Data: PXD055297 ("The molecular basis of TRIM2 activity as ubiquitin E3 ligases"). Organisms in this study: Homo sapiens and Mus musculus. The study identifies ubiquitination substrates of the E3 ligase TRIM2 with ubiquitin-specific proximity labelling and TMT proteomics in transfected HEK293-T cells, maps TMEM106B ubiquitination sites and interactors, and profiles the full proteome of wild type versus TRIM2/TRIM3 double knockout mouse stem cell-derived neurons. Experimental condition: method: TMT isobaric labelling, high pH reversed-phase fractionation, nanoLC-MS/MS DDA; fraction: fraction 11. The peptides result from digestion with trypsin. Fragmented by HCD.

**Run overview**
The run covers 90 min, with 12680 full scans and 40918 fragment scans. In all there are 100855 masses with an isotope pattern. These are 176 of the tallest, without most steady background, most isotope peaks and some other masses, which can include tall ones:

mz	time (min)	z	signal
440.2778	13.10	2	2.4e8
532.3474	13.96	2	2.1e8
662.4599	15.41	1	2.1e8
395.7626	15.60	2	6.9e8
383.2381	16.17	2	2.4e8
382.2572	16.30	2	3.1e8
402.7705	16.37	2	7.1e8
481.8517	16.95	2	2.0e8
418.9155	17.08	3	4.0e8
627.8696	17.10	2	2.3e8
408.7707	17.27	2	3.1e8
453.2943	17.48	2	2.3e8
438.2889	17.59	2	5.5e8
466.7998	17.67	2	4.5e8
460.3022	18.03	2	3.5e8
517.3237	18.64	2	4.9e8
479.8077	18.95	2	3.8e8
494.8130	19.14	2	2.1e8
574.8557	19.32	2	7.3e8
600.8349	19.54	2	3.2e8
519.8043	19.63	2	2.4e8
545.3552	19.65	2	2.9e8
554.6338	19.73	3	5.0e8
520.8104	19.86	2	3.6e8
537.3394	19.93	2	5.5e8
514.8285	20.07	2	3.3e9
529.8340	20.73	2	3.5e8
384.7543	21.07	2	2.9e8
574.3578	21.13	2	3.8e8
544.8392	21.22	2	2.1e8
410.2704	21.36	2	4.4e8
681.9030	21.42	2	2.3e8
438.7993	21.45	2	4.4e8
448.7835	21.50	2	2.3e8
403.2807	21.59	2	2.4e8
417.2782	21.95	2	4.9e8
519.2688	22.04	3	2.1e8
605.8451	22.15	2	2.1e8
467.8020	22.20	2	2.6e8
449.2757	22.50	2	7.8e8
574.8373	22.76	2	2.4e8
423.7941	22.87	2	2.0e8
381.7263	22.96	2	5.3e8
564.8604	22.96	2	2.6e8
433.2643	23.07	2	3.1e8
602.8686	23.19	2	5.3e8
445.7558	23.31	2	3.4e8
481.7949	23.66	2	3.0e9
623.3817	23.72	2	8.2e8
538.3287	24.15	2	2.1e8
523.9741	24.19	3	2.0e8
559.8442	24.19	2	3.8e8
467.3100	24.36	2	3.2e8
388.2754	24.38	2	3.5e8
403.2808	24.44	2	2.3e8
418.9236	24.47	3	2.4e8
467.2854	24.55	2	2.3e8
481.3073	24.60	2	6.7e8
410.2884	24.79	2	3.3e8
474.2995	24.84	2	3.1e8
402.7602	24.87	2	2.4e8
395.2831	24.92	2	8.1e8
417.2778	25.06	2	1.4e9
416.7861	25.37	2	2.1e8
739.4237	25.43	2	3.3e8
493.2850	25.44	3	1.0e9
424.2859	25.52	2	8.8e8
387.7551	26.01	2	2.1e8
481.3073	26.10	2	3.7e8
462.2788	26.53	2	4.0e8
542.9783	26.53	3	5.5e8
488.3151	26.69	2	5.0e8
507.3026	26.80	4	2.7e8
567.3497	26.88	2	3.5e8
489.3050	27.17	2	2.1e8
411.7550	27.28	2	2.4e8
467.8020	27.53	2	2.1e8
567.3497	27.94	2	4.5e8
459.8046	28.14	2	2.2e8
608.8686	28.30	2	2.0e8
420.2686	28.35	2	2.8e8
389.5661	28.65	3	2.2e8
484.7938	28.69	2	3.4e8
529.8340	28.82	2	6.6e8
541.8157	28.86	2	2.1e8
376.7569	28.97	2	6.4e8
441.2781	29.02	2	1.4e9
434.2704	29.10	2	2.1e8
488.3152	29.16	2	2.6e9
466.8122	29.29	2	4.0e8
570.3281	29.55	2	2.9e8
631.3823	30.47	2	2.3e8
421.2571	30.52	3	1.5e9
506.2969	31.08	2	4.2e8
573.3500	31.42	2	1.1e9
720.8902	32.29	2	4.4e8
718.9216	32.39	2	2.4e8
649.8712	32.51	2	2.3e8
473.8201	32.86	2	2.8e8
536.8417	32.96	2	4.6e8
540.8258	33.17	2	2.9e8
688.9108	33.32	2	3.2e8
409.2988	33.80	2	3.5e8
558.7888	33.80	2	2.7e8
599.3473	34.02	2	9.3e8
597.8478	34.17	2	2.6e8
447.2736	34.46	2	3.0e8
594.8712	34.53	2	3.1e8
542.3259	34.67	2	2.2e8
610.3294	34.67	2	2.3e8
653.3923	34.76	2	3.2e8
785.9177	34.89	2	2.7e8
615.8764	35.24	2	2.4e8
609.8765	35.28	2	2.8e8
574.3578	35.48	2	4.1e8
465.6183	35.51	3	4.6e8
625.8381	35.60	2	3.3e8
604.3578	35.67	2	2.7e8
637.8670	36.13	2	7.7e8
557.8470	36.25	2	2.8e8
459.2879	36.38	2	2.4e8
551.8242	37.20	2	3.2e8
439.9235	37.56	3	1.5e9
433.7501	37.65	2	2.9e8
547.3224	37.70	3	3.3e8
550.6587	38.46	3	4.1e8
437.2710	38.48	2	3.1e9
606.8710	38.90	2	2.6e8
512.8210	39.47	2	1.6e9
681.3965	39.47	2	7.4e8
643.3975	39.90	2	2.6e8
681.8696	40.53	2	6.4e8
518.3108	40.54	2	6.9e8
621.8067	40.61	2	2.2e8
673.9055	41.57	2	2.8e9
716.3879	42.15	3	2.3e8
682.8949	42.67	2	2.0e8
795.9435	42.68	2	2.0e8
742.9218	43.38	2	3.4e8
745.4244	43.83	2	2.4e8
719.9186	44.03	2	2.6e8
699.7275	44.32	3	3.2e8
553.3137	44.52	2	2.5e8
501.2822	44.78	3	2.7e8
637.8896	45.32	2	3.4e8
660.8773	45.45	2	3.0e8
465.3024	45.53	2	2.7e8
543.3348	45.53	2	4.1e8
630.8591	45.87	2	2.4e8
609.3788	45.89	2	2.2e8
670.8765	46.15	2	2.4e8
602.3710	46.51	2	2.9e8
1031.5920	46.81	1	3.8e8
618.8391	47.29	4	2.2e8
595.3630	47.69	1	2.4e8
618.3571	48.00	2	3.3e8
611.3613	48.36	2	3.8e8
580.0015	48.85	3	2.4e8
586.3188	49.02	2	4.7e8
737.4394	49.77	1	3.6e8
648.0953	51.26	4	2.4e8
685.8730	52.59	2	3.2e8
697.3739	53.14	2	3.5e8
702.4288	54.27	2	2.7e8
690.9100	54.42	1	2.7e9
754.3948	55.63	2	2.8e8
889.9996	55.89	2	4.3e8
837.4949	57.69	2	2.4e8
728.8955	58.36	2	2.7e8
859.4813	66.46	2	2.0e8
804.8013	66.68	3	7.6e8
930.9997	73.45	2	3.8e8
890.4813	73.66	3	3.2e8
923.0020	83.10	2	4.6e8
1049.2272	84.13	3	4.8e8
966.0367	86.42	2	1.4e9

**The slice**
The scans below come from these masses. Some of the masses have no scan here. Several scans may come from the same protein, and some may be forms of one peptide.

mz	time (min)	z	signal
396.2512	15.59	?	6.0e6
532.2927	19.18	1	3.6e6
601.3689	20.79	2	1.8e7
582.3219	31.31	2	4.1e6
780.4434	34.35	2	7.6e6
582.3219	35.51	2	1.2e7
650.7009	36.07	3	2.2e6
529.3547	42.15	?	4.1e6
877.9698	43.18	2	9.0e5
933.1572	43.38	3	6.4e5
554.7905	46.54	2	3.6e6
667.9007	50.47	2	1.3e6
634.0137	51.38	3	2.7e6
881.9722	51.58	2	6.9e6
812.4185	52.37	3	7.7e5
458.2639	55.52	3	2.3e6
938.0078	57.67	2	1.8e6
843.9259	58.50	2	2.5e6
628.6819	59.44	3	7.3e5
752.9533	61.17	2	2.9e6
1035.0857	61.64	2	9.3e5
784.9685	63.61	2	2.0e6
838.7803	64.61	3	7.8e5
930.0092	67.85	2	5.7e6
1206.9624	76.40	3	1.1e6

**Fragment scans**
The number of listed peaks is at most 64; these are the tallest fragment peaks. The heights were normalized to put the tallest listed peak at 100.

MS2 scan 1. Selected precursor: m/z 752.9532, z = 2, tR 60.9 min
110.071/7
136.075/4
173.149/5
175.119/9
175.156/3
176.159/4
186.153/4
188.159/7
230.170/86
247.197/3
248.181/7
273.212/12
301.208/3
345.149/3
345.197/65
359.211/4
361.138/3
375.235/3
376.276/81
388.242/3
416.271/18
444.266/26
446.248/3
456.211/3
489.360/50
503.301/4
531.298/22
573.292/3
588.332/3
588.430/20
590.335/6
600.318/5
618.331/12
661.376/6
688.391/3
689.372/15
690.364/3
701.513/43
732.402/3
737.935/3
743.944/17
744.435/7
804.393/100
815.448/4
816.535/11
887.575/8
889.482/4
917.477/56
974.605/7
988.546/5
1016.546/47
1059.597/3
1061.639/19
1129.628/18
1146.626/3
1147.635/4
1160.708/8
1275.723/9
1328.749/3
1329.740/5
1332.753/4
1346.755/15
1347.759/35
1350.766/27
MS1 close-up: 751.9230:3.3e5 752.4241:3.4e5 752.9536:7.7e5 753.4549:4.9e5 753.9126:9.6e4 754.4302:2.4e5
Call: (+229.16)-DVSSADLVIK(+229.16)
Confidence: secure
Protein: Spectrin beta chain (Sptbn2, Q68FG2)
Assigned peaks:
230.170 whole tag
345.197 b1
361.138 int SSAD
376.276 y1
416.271 a2
444.266 b2
489.360 y2
503.301 a3
531.298 b3
588.430 y3
590.335 a4
600.318 b4-H2O
618.331 b4
661.376 a5
689.372 b5
701.513 y4
743.944 p-H2O++
744.435 p-NH3++
804.393 b6
816.535 y5
887.575 y6
889.482 a7
917.477 b7
974.605 y7
988.546 a8
1016.546 b8
1061.639 y8
1129.628 b9
1160.708 y9

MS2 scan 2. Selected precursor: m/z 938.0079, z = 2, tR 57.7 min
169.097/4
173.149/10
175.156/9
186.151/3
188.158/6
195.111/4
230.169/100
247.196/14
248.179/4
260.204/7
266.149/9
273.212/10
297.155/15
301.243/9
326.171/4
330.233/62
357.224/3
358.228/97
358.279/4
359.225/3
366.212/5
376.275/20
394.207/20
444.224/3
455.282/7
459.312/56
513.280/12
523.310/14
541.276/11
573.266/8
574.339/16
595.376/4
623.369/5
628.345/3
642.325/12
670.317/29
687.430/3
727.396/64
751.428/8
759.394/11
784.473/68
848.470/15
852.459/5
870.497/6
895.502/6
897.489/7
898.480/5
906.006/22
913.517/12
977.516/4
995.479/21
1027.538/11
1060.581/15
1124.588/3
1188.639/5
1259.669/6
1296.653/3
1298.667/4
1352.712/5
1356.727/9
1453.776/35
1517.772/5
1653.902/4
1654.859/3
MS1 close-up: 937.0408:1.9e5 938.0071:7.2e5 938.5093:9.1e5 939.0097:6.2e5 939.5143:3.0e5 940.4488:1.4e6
Call: (+229.16)-QPPAQFEPLDM(+15.99)K(+229.16)
Confidence: secure
Protein: DNA replication licensing factor MCM7 (Mcm7, Q61881)
Assigned peaks:
230.169 whole tag
266.149 int PPA
297.155 int PAQ
326.171 int PLD
330.233 a1
358.228 b1
376.275 y1
394.207 int PPAQ
444.224 int PAQF
455.282 b2
459.312 y2-CH4SO
523.310 y2
541.276 int PPAQF
573.266 int PAQFE
574.339 y3-CH4SO
595.376 a4
623.369 b4
670.317 int PPAQFE
727.396 y11-CH4SO++
751.428 b5
759.394 y11++
784.473 y5-CH4SO
848.470 y5
906.006 p-CH4SO++
913.517 y6-CH4SO
977.516 y6
1027.538 b7
1060.581 y7-CH4SO
1124.588 b8
1188.639 y8-CH4SO
1352.712 b10
1356.727 y10-CH4SO
1453.776 y11-CH4SO
1517.772 y11

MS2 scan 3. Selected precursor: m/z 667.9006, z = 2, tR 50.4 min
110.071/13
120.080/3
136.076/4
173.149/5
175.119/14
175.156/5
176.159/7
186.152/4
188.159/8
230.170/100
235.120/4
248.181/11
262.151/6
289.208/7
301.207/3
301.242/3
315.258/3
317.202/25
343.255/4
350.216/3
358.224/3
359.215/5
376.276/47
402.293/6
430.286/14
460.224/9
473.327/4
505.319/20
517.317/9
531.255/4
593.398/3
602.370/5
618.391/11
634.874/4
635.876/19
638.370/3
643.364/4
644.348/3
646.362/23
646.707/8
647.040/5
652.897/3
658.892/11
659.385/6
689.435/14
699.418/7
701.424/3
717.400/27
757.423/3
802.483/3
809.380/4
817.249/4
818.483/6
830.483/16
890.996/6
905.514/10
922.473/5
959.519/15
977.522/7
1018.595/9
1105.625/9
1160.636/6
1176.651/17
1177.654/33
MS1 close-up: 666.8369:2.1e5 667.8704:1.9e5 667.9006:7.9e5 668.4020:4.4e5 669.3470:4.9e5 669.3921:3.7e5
Call: (+229.16)-SLSEAIEK(+229.16)
Confidence: secure
Protein: Bridge-like lipid transfer protein family member 3B (Bltp3b, A2RSJ4)
Assigned peaks:
230.170 whole tag
289.208 a1
317.202 b1
376.276 y1
402.293 a2
430.286 b2
505.319 y2
517.317 b3
646.362 b4
658.892 p-H2O++
659.385 p-NH3++
689.435 y4
717.400 b5
802.483 a6
818.483 y5
830.483 b6
905.514 y6
959.519 b7
1018.595 y7

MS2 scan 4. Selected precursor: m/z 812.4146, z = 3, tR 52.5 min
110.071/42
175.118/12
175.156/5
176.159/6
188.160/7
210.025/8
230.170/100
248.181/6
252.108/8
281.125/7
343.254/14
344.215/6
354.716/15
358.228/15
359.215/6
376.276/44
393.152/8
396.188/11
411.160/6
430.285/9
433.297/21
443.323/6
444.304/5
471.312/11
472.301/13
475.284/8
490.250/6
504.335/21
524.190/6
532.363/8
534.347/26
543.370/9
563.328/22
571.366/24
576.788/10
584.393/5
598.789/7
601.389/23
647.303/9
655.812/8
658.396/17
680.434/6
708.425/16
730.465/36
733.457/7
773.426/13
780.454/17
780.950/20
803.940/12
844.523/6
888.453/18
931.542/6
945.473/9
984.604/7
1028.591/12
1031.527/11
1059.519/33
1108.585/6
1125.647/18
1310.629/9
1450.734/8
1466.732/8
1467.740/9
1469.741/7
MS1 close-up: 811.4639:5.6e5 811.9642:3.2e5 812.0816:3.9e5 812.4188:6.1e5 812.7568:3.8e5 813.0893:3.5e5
Call: (+229.16)-LSLDDDGNHNPPSNPVTGK(+229.16)
Confidence: probable
Protein: Bridge-like lipid transfer protein family member 3B (Bltp3b, A2RSJ4)
Assigned peaks:
110.071 immonium H
230.170 whole tag
252.108 int NH
343.254 b1
376.276 y1
396.188 int NPPS
430.285 b2
433.297 y2
534.347 y3
543.370 b3
563.328 y9++
598.789 b9++
647.303 b10-NH3++
655.812 b10++
658.396 b4
730.465 y5
773.426 b5
888.453 b6
931.542 y7
945.473 b7
1028.591 y8
1031.527 a8
1059.519 b8
1125.647 y9
1310.629 b10

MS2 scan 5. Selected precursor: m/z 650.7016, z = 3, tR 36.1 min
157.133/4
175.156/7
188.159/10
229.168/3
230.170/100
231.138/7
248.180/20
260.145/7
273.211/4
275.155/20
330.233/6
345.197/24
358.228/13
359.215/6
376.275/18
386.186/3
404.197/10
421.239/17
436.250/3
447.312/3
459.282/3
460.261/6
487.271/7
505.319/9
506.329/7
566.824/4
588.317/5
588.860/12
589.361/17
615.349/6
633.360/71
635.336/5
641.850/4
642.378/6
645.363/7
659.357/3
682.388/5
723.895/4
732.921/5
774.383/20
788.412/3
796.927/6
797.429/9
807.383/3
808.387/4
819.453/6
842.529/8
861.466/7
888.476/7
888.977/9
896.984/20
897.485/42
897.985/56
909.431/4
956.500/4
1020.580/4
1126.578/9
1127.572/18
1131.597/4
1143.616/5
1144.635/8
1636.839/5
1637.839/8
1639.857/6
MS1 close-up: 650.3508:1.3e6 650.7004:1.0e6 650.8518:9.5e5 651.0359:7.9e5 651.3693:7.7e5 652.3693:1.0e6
Call: (+229.16)-QETADK(+229.16)WQEK(+229.16)
Confidence: secure
Protein: Spectrin beta chain (Sptbn2, Q68FG2)
Assigned peaks:
230.170 whole tag
330.233 a1
358.228 b1
376.275 y1
487.271 b2
505.319 y2
588.317 b3
588.860 y5++
589.361 y5++ M+1
659.357 b4
774.383 b5
819.453 y4

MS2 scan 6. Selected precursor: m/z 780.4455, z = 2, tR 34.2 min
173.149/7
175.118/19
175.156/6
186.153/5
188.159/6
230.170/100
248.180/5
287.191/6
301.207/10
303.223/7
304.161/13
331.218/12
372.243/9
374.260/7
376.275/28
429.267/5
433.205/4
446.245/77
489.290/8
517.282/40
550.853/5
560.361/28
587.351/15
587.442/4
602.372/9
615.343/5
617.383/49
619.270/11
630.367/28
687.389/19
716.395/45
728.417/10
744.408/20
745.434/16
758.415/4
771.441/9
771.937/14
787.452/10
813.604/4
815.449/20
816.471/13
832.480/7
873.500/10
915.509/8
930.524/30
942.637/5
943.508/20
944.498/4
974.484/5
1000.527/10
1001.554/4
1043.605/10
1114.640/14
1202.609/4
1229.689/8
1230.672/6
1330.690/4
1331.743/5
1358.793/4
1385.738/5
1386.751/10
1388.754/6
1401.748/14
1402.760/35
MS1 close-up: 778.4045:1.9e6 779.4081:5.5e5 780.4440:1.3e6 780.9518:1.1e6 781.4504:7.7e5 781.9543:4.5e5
Call: (+229.16)-TDALGGAQGPSK(+229.16)
Confidence: secure
Protein: Cadherin EGF LAG seven-pass G-type receptor 3 (Celsr3, Q91ZI0)
Assigned peaks:
230.170 whole tag
303.223 a1
331.218 b1
376.275 y1
446.245 b2
489.290 a3
517.282 b3
560.361 y3
602.372 a4
615.343 y11++
617.383 y4
630.367 b4
687.389 b5
728.417 y5-NH3
744.408 b6
745.434 y5
771.441 p-H2O++
771.937 p-NH3++
787.452 a7
815.449 b7
816.471 y6
873.500 y7
915.509 a8
930.524 y8
943.508 b8
1000.527 b9
1043.605 y9
1114.640 y10

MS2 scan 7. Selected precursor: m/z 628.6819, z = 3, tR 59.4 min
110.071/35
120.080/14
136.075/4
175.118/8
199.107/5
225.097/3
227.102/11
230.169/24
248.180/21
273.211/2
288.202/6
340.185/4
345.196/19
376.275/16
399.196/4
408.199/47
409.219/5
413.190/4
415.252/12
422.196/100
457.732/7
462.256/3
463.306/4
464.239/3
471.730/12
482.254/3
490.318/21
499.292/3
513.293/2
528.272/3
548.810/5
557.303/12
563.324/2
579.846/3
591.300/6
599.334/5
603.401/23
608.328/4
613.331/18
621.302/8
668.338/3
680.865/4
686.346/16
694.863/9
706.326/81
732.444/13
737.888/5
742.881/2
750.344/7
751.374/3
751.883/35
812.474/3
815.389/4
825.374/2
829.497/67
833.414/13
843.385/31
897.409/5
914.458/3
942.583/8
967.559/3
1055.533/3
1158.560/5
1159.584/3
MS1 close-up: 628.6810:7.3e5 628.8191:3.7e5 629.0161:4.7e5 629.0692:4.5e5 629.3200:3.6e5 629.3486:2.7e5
Call: (+229.16)-MTEDHVLPELNK(+229.16)
Confidence: secure
Protein: Anaphase-promoting complex subunit 4 (Anapc4, Q91W96)
Assigned peaks:
110.071 immonium H
199.107 int PE-CO
227.102 int PE
230.169 whole tag
340.185 int LPE
376.275 y1
413.190 b5-H2O++
415.252 y5++
422.196 b5++
462.256 b2
471.730 b6++
490.318 y2
528.272 b7++
591.300 b3
603.401 y3
706.326 b4
732.444 y4
812.474 y5-NH3
815.389 a5
825.374 b5-H2O
829.497 y5
843.385 b5
942.583 y6
1055.533 b7

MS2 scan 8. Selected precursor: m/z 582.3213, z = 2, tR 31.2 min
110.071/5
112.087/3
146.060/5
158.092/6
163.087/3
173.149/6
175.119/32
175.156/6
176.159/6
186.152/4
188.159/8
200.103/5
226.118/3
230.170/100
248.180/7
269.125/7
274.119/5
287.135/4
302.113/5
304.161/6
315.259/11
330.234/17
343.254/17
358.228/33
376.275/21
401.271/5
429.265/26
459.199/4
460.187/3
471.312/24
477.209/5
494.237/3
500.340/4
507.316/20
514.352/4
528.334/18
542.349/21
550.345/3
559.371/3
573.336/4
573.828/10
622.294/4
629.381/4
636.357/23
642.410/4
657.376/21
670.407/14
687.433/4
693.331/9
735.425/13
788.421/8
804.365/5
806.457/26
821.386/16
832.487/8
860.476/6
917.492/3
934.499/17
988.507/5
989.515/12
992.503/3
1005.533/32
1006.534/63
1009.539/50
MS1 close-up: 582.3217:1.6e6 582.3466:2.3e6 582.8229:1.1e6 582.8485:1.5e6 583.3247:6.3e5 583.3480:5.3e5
Call: (+229.16)-LQAQW(+3.99)ER
Confidence: probable
Protein: Spectrin beta chain (Sptbn2, Q68FG2) (or a close relative)
Assigned peaks:
112.087 immonium R-NH3
158.092 y1-NH3
175.119 y1
230.170 whole tag
287.135 y2-NH3
304.161 y2
315.259 a1
343.254 b1
471.312 b2
477.209 y3-NH3
494.237 y3
514.352 a3
542.349 b3
622.294 y4
642.410 a4
670.407 b4
693.331 y5
804.365 y6-NH3
821.386 y6
832.487 a5
860.476 b5
989.515 b6

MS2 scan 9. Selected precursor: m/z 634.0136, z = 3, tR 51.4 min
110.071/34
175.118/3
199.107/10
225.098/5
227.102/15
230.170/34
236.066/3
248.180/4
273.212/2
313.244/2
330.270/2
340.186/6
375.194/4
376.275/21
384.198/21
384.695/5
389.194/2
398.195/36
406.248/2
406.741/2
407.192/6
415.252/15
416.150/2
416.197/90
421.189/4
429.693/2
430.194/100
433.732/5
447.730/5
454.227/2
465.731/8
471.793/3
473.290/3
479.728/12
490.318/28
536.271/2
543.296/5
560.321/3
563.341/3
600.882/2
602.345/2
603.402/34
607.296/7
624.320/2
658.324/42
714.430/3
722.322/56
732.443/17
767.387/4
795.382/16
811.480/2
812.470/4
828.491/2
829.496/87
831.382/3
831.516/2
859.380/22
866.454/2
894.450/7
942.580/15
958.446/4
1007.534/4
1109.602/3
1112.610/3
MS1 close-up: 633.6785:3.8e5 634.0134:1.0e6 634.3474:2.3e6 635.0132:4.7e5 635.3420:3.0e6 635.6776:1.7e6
Against scan 7, this peptide measures about 16.00 Da heavier. The peaks in common include that scan's y1, y2, y3, y4, y5, y5++ and y6. Shifted by that mass, divided by the ion's charge: scan 7's b3 to 607.296, b4 to 722.322, b5 to 859.380, b5++ to 430.194, b6++ to 479.728.
Call: (+229.16)-M(+15.99)TEDHVLPELNK(+229.16)
Confidence: secure
Protein: Anaphase-promoting complex subunit 4 (Anapc4, Q91W96)
Assigned peaks:
110.071 immonium H
199.107 int PE-CO
227.102 int PE
230.170 whole tag
340.186 int LPE
376.275 y1
406.248 y5-H2O++
406.741 y5-NH3++
415.252 y5++
421.189 b5-H2O++
430.194 b5++
454.227 int PELN
471.793 y6++
473.290 y2-NH3
479.728 b6++
490.318 y2
536.271 b7++
543.296 b3-CH4SO
603.402 y3
607.296 b3
658.324 b4-CH4SO
714.430 y4-H2O
722.322 b4
732.443 y4
795.382 b5-CH4SO
811.480 y5-H2O
812.470 y5-NH3
829.496 y5
831.382 a5
859.380 b5
894.450 b6-CH4SO
942.580 y6
958.446 b6
1007.534 b7-CH4SO

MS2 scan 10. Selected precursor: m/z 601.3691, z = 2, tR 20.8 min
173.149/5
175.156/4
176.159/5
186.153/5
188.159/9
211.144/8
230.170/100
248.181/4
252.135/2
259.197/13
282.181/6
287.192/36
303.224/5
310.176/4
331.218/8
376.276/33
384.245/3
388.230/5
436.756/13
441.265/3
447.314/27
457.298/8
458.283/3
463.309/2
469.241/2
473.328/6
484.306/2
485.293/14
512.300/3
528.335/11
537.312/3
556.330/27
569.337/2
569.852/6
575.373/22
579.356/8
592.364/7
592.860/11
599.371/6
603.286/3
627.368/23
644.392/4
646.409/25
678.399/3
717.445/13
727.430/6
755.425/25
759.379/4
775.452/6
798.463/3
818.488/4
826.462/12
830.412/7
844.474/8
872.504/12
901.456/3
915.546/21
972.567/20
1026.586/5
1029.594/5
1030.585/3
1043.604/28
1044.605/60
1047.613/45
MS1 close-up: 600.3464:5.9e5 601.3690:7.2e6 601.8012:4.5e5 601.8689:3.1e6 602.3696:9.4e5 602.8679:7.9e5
Call: (+229.16)-GPTAAQAK(+229.16)
Confidence: secure
Protein: Endothelial differentiation-related factor 1 (Edf1, Q9JMG1)
Assigned peaks:
230.170 whole tag
259.197 a1
287.192 b1
376.276 y1
384.245 b2
447.314 y2
457.298 a3
469.241 int PTAAQ
485.293 b3
528.335 a4
556.330 b4
575.373 y3
592.364 p-H2O++
592.860 p-NH3++
599.371 a5
627.368 b5
646.409 y4
717.445 y5
727.430 a6
755.425 b6
798.463 a7
818.488 y6
826.462 b7
915.546 y7

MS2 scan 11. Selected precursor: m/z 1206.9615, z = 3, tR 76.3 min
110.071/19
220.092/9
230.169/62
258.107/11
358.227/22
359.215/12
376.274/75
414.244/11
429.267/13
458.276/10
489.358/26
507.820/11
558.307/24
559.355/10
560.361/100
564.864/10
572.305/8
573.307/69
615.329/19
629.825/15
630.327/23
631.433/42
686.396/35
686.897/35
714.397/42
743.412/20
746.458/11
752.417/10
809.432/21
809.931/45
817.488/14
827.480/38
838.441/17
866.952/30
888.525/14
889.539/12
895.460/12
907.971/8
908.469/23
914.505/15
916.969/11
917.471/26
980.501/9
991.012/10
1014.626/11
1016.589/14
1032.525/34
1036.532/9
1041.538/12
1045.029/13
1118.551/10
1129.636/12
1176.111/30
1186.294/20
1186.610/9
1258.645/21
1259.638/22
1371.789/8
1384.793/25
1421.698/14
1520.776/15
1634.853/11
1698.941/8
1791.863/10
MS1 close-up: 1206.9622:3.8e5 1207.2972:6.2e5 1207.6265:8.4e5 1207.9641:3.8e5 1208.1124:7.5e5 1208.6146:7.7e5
Call: (+229.16)-QAEGVLSSQEYVLSHTEM(+15.99)PGTLQAADAAIK(+229.16)
Confidence: secure
Protein: Spectrin beta chain (Sptbn2, Q68FG2)
Assigned peaks:
110.071 immonium H
230.169 whole tag
258.107 int AEG
358.227 b1
376.274 y1
429.267 b2
489.358 y2
558.307 b3
615.329 b4
631.433 y4
686.396 a5
714.397 b5
746.458 y5
817.488 y6
827.480 b6
888.525 y7
914.505 b7
1016.589 y8
1041.538 y18-NH3++
1258.645 b10
1259.638 b10 M+1
1384.793 y12
1421.698 b11
1520.776 b12

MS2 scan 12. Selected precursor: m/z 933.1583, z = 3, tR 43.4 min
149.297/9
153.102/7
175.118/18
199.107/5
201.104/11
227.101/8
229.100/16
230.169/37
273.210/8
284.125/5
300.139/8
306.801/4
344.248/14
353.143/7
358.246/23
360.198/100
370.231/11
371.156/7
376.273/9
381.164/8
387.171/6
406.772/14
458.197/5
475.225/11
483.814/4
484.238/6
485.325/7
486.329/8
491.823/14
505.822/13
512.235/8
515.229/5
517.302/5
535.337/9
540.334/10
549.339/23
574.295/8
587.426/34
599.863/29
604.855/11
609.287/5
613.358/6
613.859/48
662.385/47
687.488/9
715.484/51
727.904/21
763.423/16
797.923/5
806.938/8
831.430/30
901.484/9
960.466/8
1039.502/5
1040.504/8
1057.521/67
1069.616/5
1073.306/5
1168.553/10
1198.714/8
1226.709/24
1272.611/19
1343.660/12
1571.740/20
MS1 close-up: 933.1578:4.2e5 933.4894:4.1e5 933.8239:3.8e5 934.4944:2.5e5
Call: (+229.16)-K(+229.16)QPPTSEPMASQPEGSLVDGQR
Confidence: secure
Protein: Spectrin beta chain (Sptbn2, Q68FG2)
Assigned peaks:
175.118 y1
199.107 int PT
201.104 int PM-CO
227.101 int EP
229.100 int PM
230.169 whole tag
284.125 int PEG
358.246 b2++
360.198 y3
371.156 int PEGS
387.171 int PMAS
406.772 b3++
458.197 y4-NH3
475.225 y4
484.238 int PEGSL
505.822 b5++
512.235 int PPTSE
515.229 int PMASQ
540.334 b6-H2O++
549.339 b6++
574.295 y5
587.426 b1
604.855 b7-H2O++
609.287 int PPTSEP
613.859 b7++
662.385 b8++
687.488 a2
715.484 b2
727.904 b9++
763.423 b10++
806.938 b11++
831.430 y8
960.466 y9
1040.504 y10-NH3
1057.521 y10
1168.553 y11-NH3
1198.714 a7
1226.709 b7
1272.611 y12
1343.660 y13
1571.740 y15

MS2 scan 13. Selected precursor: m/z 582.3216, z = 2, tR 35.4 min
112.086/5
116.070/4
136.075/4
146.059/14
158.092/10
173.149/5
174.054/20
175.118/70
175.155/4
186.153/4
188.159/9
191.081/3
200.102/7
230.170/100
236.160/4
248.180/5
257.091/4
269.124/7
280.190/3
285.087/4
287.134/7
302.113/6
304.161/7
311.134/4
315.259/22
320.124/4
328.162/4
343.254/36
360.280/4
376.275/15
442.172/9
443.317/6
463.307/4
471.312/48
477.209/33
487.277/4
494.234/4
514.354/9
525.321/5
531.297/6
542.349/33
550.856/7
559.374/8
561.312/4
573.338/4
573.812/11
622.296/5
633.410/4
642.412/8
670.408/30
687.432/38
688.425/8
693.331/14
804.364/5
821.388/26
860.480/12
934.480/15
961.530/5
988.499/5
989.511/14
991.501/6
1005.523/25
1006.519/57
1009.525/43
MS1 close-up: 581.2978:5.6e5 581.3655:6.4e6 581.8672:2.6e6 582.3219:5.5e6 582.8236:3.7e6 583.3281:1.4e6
The same precursor as scan 8, but 4 min later. Shared peaks include scan 8's b4, b5, y1, y2, y3, y4, y5 and y6.
Call: (+229.16)-LQAQW(+3.99)ER
Confidence: probable
Protein: Spectrin beta chain (Sptbn2, Q68FG2) (or a close relative)
Assigned peaks:
112.086 immonium R-NH3
158.092 y1-NH3
175.118 y1
200.102 int QA
230.170 whole tag
287.134 y2-NH3
302.113 int W(+3.99)E-H2O
304.161 y2
315.259 a1
320.124 int W(+3.99)E
328.162 int QAQ
343.254 b1
443.317 a2
471.312 b2
477.209 y3-NH3
494.234 y3
514.354 a3
525.321 b3-NH3
542.349 b3
573.812 p-NH3++
622.296 y4
642.412 a4
670.408 b4
693.331 y5
804.364 y6-NH3
821.388 y6
860.480 b5

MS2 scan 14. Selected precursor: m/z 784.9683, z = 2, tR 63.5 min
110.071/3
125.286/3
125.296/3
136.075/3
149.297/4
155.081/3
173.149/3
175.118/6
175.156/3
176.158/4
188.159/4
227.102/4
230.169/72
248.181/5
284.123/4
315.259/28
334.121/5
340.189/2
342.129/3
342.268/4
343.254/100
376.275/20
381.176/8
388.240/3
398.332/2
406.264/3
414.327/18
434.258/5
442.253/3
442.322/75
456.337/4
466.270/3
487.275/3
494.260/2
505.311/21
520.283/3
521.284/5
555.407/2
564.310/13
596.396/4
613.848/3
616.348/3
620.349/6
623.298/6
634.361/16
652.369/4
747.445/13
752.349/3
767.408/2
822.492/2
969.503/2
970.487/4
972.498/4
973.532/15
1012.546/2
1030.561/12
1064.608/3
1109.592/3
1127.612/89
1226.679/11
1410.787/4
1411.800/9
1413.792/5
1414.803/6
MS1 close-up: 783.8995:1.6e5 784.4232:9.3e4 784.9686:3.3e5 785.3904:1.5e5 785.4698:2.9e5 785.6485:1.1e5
Call: (+229.16)-LVPGPELEEK(+229.16)
Confidence: secure
Protein: SRC kinase signaling inhibitor 1 (Srcin1, A0A571BG39)
Assigned peaks:
155.081 int PG
227.102 int PE
230.169 whole tag
284.123 int GPE
315.259 a1
340.189 int PEL
343.254 b1
376.275 y1
381.176 int PGPE
414.327 a2
442.322 b2
487.275 y6++
494.260 int PGPEL
564.310 y8++
596.396 b4
613.848 y9++
616.348 y3-H2O
634.361 y3
747.445 y4
822.492 b6
973.532 y6
1012.546 y7-H2O
1030.561 y7
1064.608 b8
1127.612 y8
1226.679 y9

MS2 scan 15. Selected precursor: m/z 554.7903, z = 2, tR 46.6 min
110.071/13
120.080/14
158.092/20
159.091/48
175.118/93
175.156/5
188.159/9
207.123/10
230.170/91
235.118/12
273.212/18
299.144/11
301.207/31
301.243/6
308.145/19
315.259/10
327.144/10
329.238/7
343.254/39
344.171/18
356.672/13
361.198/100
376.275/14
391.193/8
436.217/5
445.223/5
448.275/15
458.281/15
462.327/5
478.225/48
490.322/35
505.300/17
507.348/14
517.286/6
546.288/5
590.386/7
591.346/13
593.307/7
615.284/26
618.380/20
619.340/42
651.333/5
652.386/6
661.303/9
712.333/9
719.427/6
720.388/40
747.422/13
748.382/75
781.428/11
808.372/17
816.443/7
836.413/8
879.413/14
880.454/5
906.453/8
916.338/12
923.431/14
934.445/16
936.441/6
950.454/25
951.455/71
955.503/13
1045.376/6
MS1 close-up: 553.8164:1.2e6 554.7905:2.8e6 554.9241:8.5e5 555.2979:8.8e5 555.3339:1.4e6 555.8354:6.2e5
Call: (+229.16)-AFGNEWR
Confidence: secure
Protein: Tubulin-specific chaperone E (Tbce, Q8CIV8)
Assigned peaks:
120.080 immonium F
158.092 y1-NH3
159.091 immonium W
175.118 y1
230.170 whole tag
273.212 a1
301.207 b1
344.171 y2-NH3
361.198 y2
448.275 b2
505.300 b3
591.346 a4
619.340 b4
661.303 y5
720.388 a5
748.382 b5
808.372 y6

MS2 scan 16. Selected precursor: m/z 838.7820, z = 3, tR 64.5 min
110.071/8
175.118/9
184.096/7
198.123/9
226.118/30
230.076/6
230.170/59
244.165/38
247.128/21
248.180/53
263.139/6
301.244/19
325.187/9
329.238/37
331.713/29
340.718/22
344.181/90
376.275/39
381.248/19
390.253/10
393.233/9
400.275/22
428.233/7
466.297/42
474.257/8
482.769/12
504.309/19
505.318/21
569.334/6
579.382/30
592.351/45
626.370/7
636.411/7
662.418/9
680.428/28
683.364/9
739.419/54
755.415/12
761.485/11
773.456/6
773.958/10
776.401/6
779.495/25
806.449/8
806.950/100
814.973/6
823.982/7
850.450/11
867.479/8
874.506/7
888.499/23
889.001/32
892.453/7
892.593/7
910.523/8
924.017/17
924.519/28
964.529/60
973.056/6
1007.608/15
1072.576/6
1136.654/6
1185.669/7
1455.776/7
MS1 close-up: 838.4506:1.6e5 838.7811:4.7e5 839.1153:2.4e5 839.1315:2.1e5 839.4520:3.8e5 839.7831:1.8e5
Call: (+229.16)-VHITVLDENDNAPQFSEK(+229.16)
Confidence: secure
Protein: Cadherin EGF LAG seven-pass G-type receptor 3 (Celsr3, Q91ZI0)
Assigned peaks:
110.071 immonium H
198.123 int PQ-CO
226.118 int PQ
230.076 int ND
230.170 whole tag
301.244 a1
329.238 b1
331.713 b4-H2O++
340.718 b4++
376.275 y1
381.248 b5-H2O++
390.253 b5++
466.297 b2
474.257 y6-NH3++
482.769 y6++
504.309 b7++
505.318 y2
579.382 b3
592.351 y3
662.418 b4-H2O
680.428 b4
683.364 b10++
739.419 y4
761.485 b5-H2O
779.495 b5
850.450 y5-NH3
867.479 y5
964.529 y6
1007.608 b7
1136.654 b8

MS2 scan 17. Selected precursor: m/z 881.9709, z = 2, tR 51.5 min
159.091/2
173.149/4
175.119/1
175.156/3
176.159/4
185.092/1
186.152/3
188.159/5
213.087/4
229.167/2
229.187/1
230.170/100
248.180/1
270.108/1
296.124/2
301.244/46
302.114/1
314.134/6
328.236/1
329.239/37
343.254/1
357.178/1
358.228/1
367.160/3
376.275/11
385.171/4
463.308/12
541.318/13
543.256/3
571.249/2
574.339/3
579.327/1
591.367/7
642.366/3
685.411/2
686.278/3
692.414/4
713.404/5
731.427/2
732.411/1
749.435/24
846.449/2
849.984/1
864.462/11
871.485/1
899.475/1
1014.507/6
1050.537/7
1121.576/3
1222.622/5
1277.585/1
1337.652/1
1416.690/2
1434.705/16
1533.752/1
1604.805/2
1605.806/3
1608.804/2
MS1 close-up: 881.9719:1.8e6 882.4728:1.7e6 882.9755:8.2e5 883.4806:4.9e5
Call: (+229.16)-VPDTAWDGTQSK(+229.16)
Confidence: secure
Protein: Spectrin beta chain (Sptbn2, Q68FG2)
Assigned peaks:
159.091 immonium W
185.092 int PD-CO
213.087 int PD
230.170 whole tag
296.124 int PDT-H2O
301.244 a1
302.114 int WD
314.134 int PDT
329.239 b1
376.275 y1
385.171 int PDTA
463.308 y2
541.318 b3
571.249 int PDTAW
574.339 y3-NH3
591.367 y3
642.366 b4
685.411 a5
686.278 int PDTAWD
692.414 y4
713.404 b5
731.427 y5-H2O
732.411 y5-NH3
749.435 y5
846.449 y6-H2O
864.462 y6
871.485 a6
899.475 b6
1014.507 b7
1050.537 y7
1121.576 y8
1222.622 y9
1337.652 y10
1416.690 y11-H2O
1434.705 y11

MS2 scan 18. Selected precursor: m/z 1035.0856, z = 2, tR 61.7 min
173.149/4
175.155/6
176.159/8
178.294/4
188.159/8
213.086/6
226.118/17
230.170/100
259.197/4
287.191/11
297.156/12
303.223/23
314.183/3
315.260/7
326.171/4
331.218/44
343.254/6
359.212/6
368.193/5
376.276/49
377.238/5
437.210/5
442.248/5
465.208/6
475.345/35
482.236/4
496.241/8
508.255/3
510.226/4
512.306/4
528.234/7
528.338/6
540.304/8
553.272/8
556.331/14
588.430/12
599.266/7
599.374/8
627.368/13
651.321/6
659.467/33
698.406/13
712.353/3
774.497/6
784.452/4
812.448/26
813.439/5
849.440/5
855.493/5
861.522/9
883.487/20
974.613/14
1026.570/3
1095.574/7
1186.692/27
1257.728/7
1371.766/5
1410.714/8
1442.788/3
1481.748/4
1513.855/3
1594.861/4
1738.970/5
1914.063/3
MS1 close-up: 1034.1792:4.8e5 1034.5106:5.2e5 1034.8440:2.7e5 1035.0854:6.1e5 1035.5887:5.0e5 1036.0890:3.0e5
Call: (+229.16)-TPQAANAPDLSDAIVK(+229.16)
Confidence: secure
Protein: Bridge-like lipid transfer protein family member 3B (Bltp3b, A2RSJ4)
Assigned peaks:
213.086 int PD
226.118 int PQ
230.170 whole tag
297.156 int PQA
303.223 a1
326.171 int PDL
331.218 b1
368.193 int PQAA
376.276 y1
475.345 y2
482.236 int PQAAN
528.234 int PDLSD
528.338 a3
553.272 int PQAANA
556.331 b3
588.430 y3
599.266 int PDLSDA
599.374 a4
627.368 b4
659.467 y4
698.406 b5
774.497 y5
784.452 a6
812.448 b6
855.493 a7
861.522 y6
883.487 b7
974.613 y7
1026.570 p-NH3++
1095.574 b9
1186.692 y9
1257.728 y10
1371.766 y11
1410.714 b12
1481.748 b13
1513.855 y13
1738.970 y15

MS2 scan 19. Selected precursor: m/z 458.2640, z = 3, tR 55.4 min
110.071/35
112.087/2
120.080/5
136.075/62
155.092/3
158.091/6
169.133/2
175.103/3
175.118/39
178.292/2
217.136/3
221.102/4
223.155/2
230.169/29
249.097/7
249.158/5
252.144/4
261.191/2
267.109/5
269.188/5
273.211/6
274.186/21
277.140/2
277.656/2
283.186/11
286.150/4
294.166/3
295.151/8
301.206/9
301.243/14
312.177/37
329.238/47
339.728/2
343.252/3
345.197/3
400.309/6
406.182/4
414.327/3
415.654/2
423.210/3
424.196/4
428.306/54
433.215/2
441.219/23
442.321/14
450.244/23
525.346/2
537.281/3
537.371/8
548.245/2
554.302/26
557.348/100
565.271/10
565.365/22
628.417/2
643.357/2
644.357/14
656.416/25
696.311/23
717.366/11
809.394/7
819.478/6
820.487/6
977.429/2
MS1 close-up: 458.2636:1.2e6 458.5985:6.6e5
Call: (+229.16)-VLDVYIEHR
Confidence: secure
Protein: DNA replication licensing factor MCM7 (Mcm7, Q61881)
Assigned peaks:
110.071 immonium H
112.087 immonium R-NH3
136.075 immonium Y
158.091 y1-NH3
175.118 y1
230.169 whole tag
249.097 int EH-H2O
267.109 int EH
277.656 y4++
294.166 y2-H2O
295.151 y2-NH3
301.243 a1
312.177 y2
329.238 b1
414.327 a2
423.210 y3-H2O
424.196 y3-NH3
441.219 y3
442.321 b2
537.281 y4-NH3
554.302 y4
557.348 b3
628.417 a4
656.416 b4
717.366 y5
819.478 b5

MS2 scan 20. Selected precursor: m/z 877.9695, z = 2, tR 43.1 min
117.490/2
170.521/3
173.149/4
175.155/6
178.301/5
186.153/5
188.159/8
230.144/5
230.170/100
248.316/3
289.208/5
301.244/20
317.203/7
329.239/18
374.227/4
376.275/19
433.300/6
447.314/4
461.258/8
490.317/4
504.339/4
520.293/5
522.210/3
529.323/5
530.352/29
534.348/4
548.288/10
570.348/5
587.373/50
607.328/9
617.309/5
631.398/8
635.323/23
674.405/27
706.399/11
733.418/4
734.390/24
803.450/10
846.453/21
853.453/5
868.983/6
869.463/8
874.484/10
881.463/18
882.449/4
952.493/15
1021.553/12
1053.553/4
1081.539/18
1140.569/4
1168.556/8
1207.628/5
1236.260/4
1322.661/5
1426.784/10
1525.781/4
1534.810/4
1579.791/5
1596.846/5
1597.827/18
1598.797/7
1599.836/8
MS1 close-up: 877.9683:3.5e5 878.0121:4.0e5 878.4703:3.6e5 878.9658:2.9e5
Call: (+229.16)-SGSSSVFAESPGGK(+229.16)
Confidence: secure
Protein: SRC kinase signaling inhibitor 1 (Srcin1, A0A571BG39)
Assigned peaks:
230.170 whole tag
289.208 a1
317.203 b1
374.227 b2
376.275 y1
433.300 y2
461.258 b3
490.317 y3
520.293 a4
548.288 b4
570.348 y4-NH3
587.373 y4
607.328 a5
617.309 b5-H2O
635.323 b5
674.405 y5
706.399 a6
734.390 b6
803.450 y6
869.463 p-NH3++
874.484 y7
881.463 b7
952.493 b8
1021.553 y8
1081.539 b9
1140.569 a10
1168.556 b10
1322.661 b12

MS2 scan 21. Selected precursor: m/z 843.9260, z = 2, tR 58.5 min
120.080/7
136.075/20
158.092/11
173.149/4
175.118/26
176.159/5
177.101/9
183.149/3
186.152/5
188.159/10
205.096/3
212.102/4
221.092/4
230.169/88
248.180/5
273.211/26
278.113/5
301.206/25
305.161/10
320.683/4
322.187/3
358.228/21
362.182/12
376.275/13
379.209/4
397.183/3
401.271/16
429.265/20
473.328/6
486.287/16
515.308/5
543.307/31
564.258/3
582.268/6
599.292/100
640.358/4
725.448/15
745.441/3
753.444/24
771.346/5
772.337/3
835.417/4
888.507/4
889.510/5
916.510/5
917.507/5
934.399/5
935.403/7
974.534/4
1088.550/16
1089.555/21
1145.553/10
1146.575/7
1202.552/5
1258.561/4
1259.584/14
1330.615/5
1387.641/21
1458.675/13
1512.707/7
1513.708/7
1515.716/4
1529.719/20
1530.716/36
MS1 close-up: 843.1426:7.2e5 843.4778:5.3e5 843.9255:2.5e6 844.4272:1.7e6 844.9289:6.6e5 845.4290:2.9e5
Call: (+229.16)-AGAGGPLYGDGYGFR
Confidence: secure
Protein: SRC kinase signaling inhibitor 1 (Srcin1, A0A571BG39)
Assigned peaks:
120.080 immonium F
136.075 immonium Y
158.092 y1-NH3
175.118 y1
177.101 int GF-CO
205.096 int GF
212.102 int GGP
221.092 int YG
230.169 whole tag
273.211 a1
278.113 int GYG
301.206 b1
305.161 y2-NH3
322.187 y2
358.228 b2
362.182 y3-NH3
379.209 y3
401.271 a3
429.265 b3
486.287 b4
543.307 b5
564.258 y10-NH3++
582.268 y5-NH3
599.292 y5
640.358 b6
725.448 a7
753.444 b7
771.346 y7
835.417 p-NH3++
888.507 a8
889.510 a8 M+1
916.510 b8
917.507 b8 M+1
934.399 y8
1088.550 b10
1089.555 b10 M+1

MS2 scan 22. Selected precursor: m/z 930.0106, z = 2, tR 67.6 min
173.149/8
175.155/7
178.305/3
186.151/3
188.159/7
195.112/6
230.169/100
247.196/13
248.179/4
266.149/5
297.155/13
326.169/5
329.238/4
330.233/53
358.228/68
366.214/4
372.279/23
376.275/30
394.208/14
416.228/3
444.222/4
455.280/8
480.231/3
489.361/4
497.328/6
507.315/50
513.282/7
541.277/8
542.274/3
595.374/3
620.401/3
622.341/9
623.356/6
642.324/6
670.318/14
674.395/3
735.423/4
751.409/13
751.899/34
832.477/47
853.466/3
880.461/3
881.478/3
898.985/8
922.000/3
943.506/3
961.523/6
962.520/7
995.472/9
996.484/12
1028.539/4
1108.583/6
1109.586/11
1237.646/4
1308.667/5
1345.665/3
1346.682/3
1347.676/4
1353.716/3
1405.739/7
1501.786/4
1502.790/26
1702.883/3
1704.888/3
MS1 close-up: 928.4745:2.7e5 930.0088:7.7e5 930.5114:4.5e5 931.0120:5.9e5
Against scan 2, the neutral mass is about 15.99 Da lighter. Recurring here: that scan's b1, b2 and y1. Moved by the same mass: that scan's y2 to 507.315, y5 to 832.477, y6 to 961.523, y11 to 1501.786.
Call: (+229.16)-QPPAQFEPLDMK(+229.16)
Confidence: secure
Protein: DNA replication licensing factor MCM7 (Mcm7, Q61881)
Assigned peaks:
195.112 int PP
230.169 whole tag
266.149 int PPA
297.155 int PAQ
326.169 int PLD
330.233 a1
358.228 b1
376.275 y1
394.208 int PPAQ
444.222 int PAQF
455.280 b2
507.315 y2
541.277 int PPAQF
622.341 y3
670.318 int PPAQFE
735.423 y4
832.477 y5
943.506 y6-H2O
961.523 y6
1108.583 y7
1501.786 y11

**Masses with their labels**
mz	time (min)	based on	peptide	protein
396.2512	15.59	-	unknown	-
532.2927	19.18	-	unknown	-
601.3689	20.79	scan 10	(+229.16)-GPTAAQAK(+229.16)	Edf1
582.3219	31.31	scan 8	(+229.16)-LQAQW(+3.99)ER	Sptbn2 (or a close relative)
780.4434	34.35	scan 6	(+229.16)-TDALGGAQGPSK(+229.16)	Celsr3
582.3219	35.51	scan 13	(+229.16)-LQAQW(+3.99)ER	Sptbn2 (or a close relative)
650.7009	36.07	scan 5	(+229.16)-QETADK(+229.16)WQEK(+229.16)	Sptbn2
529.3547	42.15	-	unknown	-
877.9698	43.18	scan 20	(+229.16)-SGSSSVFAESPGGK(+229.16)	Srcin1
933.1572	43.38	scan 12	(+229.16)-K(+229.16)QPPTSEPMASQPEGSLVDGQR	Sptbn2
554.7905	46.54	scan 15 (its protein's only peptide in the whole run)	(+229.16)-AFGNEWR	Tbce (rests on one peptide)
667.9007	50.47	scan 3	(+229.16)-SLSEAIEK(+229.16)	Bltp3b
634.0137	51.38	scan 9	(+229.16)-M(+15.99)TEDHVLPELNK(+229.16)	Anapc4
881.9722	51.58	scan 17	(+229.16)-VPDTAWDGTQSK(+229.16)	Sptbn2
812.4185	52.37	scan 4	(+229.16)-LSLDDDGNHNPPSNPVTGK(+229.16)	Bltp3b
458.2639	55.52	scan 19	(+229.16)-VLDVYIEHR	Mcm7
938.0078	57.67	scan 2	(+229.16)-QPPAQFEPLDM(+15.99)K(+229.16)	Mcm7
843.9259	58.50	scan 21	(+229.16)-AGAGGPLYGDGYGFR	Srcin1
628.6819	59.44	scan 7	(+229.16)-MTEDHVLPELNK(+229.16)	Anapc4
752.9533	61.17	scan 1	(+229.16)-DVSSADLVIK(+229.16)	Sptbn2
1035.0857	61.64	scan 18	(+229.16)-TPQAANAPDLSDAIVK(+229.16)	Bltp3b
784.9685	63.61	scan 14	(+229.16)-LVPGPELEEK(+229.16)	Srcin1
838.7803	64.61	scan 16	(+229.16)-VHITVLDENDNAPQFSEK(+229.16)	Celsr3
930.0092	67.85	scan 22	(+229.16)-QPPAQFEPLDMK(+229.16)	Mcm7
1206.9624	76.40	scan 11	(+229.16)-QAEGVLSSQEYVLSHTEM(+15.99)PGTLQAADAAIK(+229.16)	Sptbn2

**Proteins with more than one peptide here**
- Scans 1, 5, 8, 11, 12, 13 and 17: 6 peptides of Spectrin beta chain (Sptbn2, Q68FG2). These scans cover residues 725-731, 1183-1212, 1938-1947, 1996-2005 and 2096-2129 of its 2388 residues. 1 of the peptides could also come from a close relative.
- Scans 2, 19 and 22: 2 peptides of DNA replication licensing factor MCM7 (Mcm7, Q61881). These scans cover residues 98-106 and 546-557 of its 719 residues.
- Scans 3, 4 and 18: 3 peptides of Bridge-like lipid transfer protein family member 3B (Bltp3b, A2RSJ4). These scans cover residues 259-266, 293-308 and 1019-1037 of its 1457 residues.
- Scans 6 and 16: 2 peptides of Cadherin EGF LAG seven-pass G-type receptor 3 (Celsr3, Q91ZI0). These scans cover residues 522-539 and 1602-1613 of its 3301 residues.
- Scans 14, 20 and 21: 3 peptides of SRC kinase signaling inhibitor 1 (Srcin1, A0A571BG39). These scans cover residues 455-469, 513-526 and 754-763 of its 1357 residues.